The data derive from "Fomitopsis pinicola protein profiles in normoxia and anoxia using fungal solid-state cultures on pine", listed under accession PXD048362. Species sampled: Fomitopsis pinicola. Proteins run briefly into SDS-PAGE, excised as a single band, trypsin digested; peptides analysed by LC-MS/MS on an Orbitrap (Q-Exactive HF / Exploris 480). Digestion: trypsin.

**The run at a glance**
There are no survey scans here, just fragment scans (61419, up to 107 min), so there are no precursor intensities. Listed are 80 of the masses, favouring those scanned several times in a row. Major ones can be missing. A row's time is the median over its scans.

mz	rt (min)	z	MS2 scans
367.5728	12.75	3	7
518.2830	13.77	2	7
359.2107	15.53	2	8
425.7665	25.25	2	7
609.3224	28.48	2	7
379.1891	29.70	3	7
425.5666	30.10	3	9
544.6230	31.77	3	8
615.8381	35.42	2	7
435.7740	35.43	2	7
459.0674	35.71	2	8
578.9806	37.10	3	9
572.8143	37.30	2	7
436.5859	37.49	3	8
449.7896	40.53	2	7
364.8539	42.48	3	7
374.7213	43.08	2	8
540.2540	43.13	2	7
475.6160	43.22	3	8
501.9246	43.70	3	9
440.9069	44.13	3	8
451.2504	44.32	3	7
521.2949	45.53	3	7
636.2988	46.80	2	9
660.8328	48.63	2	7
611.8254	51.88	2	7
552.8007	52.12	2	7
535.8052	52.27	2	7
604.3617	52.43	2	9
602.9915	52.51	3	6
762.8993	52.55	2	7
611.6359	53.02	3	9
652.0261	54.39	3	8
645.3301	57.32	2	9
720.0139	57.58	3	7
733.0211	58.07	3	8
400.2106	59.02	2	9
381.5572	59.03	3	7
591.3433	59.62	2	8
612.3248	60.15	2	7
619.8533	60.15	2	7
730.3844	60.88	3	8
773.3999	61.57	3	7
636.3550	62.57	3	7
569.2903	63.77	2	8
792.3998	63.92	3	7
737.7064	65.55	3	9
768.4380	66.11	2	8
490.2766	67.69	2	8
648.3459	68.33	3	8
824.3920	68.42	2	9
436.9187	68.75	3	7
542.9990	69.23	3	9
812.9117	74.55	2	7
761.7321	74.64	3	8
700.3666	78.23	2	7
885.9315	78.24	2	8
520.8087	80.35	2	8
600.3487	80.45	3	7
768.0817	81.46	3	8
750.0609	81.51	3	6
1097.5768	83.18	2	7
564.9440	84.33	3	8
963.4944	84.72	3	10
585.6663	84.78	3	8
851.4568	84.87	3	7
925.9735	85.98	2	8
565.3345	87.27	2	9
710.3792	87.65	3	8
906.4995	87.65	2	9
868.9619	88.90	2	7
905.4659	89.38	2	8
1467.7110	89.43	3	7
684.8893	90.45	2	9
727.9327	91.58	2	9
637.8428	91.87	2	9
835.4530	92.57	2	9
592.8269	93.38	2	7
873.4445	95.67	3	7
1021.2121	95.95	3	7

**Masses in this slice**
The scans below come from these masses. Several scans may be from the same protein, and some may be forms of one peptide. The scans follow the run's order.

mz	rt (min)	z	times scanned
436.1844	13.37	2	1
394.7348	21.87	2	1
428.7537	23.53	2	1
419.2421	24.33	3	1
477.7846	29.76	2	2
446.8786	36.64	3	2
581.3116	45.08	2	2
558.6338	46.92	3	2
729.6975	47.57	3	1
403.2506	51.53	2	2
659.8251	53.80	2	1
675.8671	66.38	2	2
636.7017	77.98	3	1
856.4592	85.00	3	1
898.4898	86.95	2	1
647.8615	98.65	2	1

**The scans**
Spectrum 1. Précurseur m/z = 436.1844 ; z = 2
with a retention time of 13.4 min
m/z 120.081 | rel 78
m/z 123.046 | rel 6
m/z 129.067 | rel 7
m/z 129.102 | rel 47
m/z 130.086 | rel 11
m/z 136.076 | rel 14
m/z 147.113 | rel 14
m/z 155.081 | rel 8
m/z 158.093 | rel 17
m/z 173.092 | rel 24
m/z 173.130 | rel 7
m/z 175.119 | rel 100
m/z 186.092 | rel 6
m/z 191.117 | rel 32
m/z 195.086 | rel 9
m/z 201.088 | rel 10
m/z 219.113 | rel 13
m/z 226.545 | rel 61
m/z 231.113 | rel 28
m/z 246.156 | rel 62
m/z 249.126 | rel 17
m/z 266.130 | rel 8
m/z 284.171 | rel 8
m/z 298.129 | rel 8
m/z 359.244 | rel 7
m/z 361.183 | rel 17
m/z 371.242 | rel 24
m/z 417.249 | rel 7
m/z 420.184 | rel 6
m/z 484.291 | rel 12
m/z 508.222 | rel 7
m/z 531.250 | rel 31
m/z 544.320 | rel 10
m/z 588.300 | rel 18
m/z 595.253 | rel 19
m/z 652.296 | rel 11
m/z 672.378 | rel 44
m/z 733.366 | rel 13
Call: EFSM[Oxidation]DAR (almost certain)
Interpreted peaks: y1+ (175.12); y2+ (246.16); y3+ (361.18); y4+ (508.22); y5+ (595.25); y5++ (298.13); y1-NH3+ (158.09); y5-CH4SO+ (531.25); y5-CH4SO++ (266.13); a2+ (249.13); Imm-F (120.08)

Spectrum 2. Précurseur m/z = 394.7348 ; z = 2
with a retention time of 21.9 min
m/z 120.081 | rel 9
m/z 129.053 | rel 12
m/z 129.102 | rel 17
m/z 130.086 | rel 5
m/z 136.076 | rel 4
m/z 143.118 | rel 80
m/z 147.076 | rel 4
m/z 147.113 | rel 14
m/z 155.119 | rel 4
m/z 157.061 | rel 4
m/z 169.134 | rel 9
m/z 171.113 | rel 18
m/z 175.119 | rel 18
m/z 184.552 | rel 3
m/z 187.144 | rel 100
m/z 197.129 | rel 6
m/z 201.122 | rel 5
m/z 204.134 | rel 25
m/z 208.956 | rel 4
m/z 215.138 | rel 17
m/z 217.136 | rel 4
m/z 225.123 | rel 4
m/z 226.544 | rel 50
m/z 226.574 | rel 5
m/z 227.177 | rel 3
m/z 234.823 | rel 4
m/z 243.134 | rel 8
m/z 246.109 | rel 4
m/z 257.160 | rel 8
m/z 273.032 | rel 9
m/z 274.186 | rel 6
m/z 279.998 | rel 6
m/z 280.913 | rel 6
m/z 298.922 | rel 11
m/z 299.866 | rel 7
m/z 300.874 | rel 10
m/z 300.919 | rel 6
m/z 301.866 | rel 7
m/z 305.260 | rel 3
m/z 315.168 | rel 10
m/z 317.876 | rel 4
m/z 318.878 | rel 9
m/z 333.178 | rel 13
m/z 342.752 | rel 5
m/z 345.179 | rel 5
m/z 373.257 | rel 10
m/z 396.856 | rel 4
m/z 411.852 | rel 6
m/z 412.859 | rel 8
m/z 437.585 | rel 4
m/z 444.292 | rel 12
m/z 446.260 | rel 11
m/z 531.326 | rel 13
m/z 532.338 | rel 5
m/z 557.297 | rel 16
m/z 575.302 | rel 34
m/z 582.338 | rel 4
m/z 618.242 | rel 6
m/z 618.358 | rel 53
Call: GLSSAVVR (almost certain)
Interpreted peaks: y1+ (175.12); y2+ (274.19); y3+ (373.26); y4+ (444.29); y5+ (531.33); y6+ (618.36); b2+ (171.11); b4+ (345.18); y2-NH3+ (257.16); a2+ (143.12); internal-SSA (246.11)

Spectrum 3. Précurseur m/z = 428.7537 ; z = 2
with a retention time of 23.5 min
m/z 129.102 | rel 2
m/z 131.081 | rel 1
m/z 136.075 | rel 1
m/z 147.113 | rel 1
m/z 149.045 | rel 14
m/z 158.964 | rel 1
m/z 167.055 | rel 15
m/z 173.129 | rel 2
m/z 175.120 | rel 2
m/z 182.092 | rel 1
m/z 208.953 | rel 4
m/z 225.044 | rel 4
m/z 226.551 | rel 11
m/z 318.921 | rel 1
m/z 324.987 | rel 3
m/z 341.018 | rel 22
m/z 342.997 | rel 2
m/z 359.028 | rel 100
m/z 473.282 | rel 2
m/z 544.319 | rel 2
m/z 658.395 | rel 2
Call: QALAGLQR (highly likely)
Interpreted peaks: y1+ (175.12); y4+ (473.28); y5+ (544.32); b2-H2O+ (182.09)

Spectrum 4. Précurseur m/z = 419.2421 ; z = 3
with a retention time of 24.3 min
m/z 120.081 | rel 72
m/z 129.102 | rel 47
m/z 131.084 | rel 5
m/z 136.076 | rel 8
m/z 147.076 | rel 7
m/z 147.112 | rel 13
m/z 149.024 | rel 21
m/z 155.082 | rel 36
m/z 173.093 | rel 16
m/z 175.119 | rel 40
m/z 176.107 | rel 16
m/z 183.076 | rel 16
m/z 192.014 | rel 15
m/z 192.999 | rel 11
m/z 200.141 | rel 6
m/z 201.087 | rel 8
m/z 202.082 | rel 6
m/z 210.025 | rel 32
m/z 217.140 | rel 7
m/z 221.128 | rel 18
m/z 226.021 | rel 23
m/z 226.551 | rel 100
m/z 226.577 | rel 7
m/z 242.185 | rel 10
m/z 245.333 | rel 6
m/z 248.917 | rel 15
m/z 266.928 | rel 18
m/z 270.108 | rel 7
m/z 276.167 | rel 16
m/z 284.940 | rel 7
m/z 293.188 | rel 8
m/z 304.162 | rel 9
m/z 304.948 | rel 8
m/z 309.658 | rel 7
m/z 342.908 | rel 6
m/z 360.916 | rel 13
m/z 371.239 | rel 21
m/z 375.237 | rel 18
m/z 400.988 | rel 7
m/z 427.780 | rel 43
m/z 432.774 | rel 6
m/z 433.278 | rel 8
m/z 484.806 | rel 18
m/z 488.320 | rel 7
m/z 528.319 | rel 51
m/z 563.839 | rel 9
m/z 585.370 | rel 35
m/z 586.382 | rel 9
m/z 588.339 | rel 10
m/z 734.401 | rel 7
Call: EASNLRPLVTR (almost certain)
Interpreted peaks: y1+ (175.12); y2+ (276.17); y3+ (375.24); y4+ (488.32); y5+ (585.37); y5++ (293.19); y6++ (371.24); y7++ (427.78); y8++ (484.81); y9++ (528.32); y10++ (563.84); b2+ (201.09); b2-H2O+ (183.08); b3-H2O+ (270.11); a2+ (173.09)

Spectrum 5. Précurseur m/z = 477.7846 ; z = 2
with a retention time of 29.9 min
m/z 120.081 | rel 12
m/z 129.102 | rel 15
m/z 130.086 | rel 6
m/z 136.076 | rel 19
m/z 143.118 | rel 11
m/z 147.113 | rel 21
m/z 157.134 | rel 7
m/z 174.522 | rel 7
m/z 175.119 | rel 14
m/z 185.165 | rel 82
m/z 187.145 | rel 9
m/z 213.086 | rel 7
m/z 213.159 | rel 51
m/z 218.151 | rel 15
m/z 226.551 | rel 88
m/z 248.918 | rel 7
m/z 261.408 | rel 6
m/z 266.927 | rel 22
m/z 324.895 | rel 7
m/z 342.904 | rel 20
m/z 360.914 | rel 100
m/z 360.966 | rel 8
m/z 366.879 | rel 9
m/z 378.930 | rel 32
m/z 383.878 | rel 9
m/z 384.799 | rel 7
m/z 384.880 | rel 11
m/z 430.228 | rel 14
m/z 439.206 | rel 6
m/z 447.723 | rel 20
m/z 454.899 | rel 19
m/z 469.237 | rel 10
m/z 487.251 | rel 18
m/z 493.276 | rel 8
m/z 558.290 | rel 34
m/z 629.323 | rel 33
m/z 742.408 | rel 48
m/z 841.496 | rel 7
Call: IVLAAGPDAK (almost certain)
Interpreted peaks: y1+ (147.11); y2+ (218.15); y4+ (430.23); y5+ (487.25); y6+ (558.29); y7+ (629.32); y8+ (742.41); b2+ (213.16); y1-H2O+ (129.10); y1-NH3+ (130.09); y5-H2O+ (469.24); a2+ (185.17); internal-PD (213.09)

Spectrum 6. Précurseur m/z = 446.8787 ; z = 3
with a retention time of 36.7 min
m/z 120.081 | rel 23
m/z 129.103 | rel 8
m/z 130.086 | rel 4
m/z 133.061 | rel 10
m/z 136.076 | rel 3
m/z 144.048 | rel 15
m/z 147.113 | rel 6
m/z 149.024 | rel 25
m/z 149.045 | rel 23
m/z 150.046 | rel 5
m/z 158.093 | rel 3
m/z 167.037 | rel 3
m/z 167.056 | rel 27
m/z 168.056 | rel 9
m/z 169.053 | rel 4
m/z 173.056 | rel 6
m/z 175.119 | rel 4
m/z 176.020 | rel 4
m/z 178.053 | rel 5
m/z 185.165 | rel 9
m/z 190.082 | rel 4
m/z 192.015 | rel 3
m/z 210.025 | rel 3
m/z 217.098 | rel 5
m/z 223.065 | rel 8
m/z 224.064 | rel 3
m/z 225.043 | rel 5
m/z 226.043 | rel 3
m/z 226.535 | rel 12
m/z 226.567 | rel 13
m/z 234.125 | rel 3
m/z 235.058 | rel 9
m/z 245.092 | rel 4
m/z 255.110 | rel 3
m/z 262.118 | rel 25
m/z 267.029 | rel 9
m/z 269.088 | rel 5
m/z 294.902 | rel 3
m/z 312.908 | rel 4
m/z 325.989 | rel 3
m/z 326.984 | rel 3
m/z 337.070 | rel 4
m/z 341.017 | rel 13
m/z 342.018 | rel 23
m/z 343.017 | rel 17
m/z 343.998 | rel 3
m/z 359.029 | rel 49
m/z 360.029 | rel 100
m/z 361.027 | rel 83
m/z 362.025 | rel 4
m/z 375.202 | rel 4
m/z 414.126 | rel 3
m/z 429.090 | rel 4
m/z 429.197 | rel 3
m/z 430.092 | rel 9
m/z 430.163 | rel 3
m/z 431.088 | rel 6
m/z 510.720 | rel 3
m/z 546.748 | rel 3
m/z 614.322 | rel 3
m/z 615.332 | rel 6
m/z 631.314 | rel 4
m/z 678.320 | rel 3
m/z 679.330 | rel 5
Call: unidentified

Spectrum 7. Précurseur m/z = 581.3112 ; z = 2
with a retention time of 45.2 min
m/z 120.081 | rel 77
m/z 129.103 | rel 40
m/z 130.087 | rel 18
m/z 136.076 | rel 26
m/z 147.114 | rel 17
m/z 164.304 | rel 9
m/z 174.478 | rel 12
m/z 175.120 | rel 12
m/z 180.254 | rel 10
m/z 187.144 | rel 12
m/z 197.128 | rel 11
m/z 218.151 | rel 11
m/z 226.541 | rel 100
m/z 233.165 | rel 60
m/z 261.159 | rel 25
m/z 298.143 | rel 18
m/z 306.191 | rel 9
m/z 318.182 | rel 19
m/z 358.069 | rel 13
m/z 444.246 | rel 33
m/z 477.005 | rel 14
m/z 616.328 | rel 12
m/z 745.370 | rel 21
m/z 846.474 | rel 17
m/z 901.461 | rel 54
Call: FLGVETAPEAK (almost certain)
Interpreted peaks: y1+ (147.11); y2+ (218.15); y4+ (444.25); y6+ (616.33); y7+ (745.37); y9+ (901.46); b2+ (261.16); b3+ (318.18); y1-H2O+ (129.10); y1-NH3+ (130.09); a2+ (233.17); Imm-F (120.08)

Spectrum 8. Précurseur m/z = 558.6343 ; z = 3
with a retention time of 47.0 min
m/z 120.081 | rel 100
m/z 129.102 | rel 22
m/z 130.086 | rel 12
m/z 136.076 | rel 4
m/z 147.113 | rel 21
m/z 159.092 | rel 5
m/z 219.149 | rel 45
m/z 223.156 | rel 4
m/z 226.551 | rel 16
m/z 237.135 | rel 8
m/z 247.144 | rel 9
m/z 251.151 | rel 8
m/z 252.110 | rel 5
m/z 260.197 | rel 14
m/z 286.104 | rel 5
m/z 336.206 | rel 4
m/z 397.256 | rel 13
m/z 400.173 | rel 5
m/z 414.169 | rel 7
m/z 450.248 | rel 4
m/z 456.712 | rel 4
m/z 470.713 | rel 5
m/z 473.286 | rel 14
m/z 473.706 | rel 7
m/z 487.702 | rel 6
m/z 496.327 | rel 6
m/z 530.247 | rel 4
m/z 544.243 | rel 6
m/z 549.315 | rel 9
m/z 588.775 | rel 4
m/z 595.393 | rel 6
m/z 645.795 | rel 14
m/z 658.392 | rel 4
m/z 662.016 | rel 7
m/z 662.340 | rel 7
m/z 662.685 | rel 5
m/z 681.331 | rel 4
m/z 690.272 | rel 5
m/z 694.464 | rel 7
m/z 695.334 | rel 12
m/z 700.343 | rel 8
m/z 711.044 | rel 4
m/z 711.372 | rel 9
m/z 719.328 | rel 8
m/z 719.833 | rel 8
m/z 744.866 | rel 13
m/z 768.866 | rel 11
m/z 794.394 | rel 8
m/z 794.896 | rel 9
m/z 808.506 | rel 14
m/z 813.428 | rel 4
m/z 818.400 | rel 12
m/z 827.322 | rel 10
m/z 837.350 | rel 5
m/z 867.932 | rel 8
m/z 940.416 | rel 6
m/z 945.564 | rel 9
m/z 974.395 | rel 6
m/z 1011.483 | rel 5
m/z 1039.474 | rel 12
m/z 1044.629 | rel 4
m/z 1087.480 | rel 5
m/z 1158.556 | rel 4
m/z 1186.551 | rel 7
Call: no peptide assigned

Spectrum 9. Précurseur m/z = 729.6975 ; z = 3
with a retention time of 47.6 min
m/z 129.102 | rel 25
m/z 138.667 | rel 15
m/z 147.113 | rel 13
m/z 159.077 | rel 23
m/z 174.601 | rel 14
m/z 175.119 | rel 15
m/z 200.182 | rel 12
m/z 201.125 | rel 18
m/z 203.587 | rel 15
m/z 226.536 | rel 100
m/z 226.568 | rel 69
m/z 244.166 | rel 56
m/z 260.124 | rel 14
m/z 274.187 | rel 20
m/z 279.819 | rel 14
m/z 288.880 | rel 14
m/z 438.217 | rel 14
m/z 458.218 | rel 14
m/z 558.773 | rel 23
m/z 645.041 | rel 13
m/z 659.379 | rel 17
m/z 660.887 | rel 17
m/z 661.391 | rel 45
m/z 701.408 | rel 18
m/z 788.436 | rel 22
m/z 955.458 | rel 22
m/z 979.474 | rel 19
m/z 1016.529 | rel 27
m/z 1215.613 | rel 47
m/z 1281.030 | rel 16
Call: DAEEQKEIEVDLEKQEVR (highly likely)
Interpreted peaks: y1+ (175.12); y2+ (274.19); y5+ (659.38); y6+ (788.44); y8+ (1016.53); a2+ (159.08)

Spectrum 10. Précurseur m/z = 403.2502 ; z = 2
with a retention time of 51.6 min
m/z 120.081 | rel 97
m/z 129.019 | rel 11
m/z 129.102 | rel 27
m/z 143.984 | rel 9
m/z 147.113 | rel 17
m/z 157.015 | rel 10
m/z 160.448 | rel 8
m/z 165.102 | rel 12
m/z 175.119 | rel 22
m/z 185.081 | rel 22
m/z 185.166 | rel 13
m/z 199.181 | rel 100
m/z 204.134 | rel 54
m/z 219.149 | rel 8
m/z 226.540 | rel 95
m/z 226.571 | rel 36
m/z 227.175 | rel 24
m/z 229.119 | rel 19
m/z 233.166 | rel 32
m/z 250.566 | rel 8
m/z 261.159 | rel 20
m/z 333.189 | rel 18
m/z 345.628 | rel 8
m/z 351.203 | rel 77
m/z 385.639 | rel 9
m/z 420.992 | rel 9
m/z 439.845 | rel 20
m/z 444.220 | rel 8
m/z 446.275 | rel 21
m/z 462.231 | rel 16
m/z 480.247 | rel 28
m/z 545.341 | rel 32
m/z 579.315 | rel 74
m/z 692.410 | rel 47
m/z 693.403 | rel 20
Call: LFVLGTR (highly likely)
Interpreted peaks: y1+ (175.12); y3+ (333.19); y4+ (446.28); y5+ (545.34); y6+ (692.41); b2+ (261.16); a2+ (233.17); Imm-F (120.08)

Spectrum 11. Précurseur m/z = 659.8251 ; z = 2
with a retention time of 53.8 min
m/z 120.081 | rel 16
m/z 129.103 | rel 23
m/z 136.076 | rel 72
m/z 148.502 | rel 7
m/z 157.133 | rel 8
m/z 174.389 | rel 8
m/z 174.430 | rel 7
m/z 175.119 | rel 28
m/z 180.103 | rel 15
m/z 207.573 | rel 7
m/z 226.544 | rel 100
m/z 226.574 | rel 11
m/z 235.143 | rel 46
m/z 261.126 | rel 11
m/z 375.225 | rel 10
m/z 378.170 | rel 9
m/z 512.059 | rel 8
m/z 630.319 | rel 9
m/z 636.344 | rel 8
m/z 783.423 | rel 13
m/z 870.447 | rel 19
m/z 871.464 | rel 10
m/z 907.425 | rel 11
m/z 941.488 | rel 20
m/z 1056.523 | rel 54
Call: YVDASFYQVAR (almost certain)
Interpreted peaks: y1+ (175.12); y5+ (636.34); y6+ (783.42); y7+ (870.45); y8+ (941.49); y9+ (1056.52); b3+ (378.17); a2+ (235.14); Imm-F (120.08); Imm-Y (136.08)

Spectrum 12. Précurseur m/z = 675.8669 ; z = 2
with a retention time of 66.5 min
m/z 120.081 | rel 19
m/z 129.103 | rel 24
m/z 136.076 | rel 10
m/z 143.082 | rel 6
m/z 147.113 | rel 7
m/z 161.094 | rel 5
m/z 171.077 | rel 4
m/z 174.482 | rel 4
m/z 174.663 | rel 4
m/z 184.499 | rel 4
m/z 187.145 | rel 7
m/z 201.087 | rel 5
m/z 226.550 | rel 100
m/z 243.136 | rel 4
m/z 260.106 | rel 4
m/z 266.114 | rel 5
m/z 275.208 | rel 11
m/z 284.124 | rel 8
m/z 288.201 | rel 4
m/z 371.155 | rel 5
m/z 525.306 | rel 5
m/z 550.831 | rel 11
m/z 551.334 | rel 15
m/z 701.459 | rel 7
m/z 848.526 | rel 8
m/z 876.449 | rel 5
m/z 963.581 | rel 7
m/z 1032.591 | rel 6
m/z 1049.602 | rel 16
Call: none found

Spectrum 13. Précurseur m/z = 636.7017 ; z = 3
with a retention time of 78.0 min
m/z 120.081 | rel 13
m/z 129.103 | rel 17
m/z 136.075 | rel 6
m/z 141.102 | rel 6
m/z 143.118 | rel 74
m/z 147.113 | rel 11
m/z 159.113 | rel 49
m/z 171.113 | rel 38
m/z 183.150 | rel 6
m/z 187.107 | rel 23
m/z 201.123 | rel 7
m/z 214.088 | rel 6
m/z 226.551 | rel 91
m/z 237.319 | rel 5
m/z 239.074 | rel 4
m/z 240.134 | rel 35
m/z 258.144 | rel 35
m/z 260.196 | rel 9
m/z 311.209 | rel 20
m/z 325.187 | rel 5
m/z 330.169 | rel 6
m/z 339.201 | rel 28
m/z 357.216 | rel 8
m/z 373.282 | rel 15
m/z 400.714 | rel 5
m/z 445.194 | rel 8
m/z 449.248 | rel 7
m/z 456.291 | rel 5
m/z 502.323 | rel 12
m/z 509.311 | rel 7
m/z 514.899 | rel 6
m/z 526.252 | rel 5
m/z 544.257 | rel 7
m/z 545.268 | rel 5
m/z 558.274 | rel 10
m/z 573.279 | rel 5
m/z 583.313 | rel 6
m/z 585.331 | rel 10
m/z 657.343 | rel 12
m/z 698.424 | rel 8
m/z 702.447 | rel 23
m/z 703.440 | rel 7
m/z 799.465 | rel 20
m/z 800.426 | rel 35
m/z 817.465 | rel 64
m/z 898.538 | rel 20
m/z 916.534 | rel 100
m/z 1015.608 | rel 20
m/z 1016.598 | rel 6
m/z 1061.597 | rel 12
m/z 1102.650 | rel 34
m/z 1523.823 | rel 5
Call: TRVESLNPLVTIEALPR (almost certain)
Interpreted peaks: y4+ (456.29); y5+ (585.33); y6+ (698.42); y7+ (799.47); y8+ (898.54); b7+ (800.43); b7++ (400.71); b8++ (449.25); b14+ (1523.82); y15-NH3++ (817.47)
Another precursor seems to contribute: GLSVVDTVEILK [z=2] - y1+ (147.11); b2+ (171.11); b3+ (258.14); y2+ (260.20); y3+ (373.28); y4+ (502.32); y8+ (916.53); y9+ (1015.61)

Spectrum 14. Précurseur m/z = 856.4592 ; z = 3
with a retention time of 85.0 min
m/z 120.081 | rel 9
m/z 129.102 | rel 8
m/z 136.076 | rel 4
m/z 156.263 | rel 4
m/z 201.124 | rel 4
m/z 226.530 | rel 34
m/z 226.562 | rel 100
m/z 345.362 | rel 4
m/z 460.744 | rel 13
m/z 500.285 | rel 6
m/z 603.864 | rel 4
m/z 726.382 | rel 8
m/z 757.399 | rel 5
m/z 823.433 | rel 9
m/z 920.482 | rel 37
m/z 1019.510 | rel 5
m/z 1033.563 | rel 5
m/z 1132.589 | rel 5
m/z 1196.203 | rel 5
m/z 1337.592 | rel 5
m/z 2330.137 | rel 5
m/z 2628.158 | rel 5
Call: LKVTSDLDFLTDSVLPPPEPQQK (about even)
Interpreted peaks: y4+ (500.29); y6+ (726.38); y7+ (823.43); y8+ (920.48); y8++ (460.74); y9+ (1033.56); y1-H2O+ (129.10); Imm-F (120.08)

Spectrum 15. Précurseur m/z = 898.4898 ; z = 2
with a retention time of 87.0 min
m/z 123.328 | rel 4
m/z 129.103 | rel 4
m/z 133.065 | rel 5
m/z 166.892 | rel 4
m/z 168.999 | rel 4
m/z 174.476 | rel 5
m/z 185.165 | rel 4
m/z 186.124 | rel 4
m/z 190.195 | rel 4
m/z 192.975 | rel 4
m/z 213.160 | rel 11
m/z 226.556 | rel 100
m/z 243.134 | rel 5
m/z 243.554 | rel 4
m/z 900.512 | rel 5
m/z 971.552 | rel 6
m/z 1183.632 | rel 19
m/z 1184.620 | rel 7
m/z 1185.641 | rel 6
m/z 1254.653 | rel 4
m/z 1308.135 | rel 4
Call: LVLESAPDAPSVEDLLK (highly likely)
Interpreted peaks: y8+ (900.51); y9+ (971.55); y11+ (1183.63); y12+ (1254.65); b2+ (213.16); y1-H2O+ (129.10); a2+ (185.17)

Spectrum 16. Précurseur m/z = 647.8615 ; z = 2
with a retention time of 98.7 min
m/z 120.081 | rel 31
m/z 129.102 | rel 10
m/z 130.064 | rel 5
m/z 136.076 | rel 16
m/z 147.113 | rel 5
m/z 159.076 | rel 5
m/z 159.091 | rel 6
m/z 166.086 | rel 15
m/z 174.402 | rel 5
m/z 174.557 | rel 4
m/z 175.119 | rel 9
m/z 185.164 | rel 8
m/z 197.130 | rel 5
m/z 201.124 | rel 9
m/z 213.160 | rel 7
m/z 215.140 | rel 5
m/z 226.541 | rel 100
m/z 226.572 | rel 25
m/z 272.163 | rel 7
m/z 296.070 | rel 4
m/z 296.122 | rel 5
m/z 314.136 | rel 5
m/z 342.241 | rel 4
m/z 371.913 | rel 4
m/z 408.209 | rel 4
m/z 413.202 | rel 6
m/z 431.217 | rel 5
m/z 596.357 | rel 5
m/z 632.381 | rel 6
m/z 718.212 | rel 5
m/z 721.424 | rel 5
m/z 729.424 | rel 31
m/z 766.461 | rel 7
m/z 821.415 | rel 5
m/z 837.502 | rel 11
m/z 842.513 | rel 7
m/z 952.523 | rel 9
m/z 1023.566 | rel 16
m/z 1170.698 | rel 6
Call: TGLADALFFALR (almost certain)
Interpreted peaks: y1+ (175.12); y6+ (766.46); y7+ (837.50); y8+ (952.52); y9+ (1023.57); b2+ (159.08); b3+ (272.16); Imm-F (120.08)

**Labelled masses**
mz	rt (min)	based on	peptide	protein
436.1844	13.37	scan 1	EFSM[Oxidation]DAR	3-isopropylmalate dehydratase (S8E9Z5)
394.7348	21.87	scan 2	GLSSAVVR	Dolichol-phosphate mannosyltransferase subunit 1 (S8EI81)
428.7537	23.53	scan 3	QALAGLQR	Tuberous sclerosis 1 (S8ETP4)
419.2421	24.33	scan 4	EASNLRPLVTR	Dolichol-phosphate mannosyltransferase subunit 1 (S8EI81)
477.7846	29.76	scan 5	IVLAAGPDAK	3-isopropylmalate dehydratase (S8E9Z5)
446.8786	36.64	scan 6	unknown	-
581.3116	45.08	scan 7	FLGVETAPEAK	3-isopropylmalate dehydratase (S8E9Z5)
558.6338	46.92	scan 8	unknown	-
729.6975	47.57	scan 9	DAEEQKEIEVDLEKQEVR	3-isopropylmalate dehydratase (S8E9Z5)
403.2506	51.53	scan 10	LFVLGTR	Dolichol-phosphate mannosyltransferase subunit 1 (S8EI81)
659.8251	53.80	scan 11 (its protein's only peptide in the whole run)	YVDASFYQVAR	Sugar phosphate transporter domain-containing protein (A0A165KI79) (rests on one peptide)
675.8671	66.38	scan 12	unknown	-
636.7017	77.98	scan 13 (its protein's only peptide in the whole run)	TRVESLNPLVTIEALPR	Ubiquitin-like 1-activating enzyme E1A (S8FJA9) (rests on one peptide)
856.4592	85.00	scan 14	LKVTSDLDFLTDSVLPPPEPQQK (uncertain)	3-isopropylmalate dehydratase (S8E9Z5), if the peptide is right
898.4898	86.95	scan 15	LVLESAPDAPSVEDLLK	Tuberous sclerosis 1 (S8ETP4)
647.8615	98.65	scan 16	TGLADALFFALR	3-isopropylmalate dehydratase (S8E9Z5)

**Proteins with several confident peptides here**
- Scans 1, 5, 7, 9 and 16: 5 peptides of 3-isopropylmalate dehydratase (FOMPIDRAFT_1036341, S8E9Z5, Fomitopsis schrenkii). These scans cover residues 222-228, 373-382, 481-491, 571-582 and 668-685 of its 757 residues. Scan 14 may belong here too.
- Scans 2, 4 and 10: 3 peptides of Dolichol-phosphate mannosyltransferase subunit 1 (FOMPIDRAFT_67083, S8EI81, Fomitopsis schrenkii). These scans cover residues 16-26, 80-87 and 123-129 of its 283 residues.
- Scans 3 and 15: 2 peptides of Tuberous sclerosis 1 (FOMPIDRAFT_1027015, S8ETP4, Fomitopsis schrenkii). These scans cover residues 12-28 and 605-612 of its 921 residues.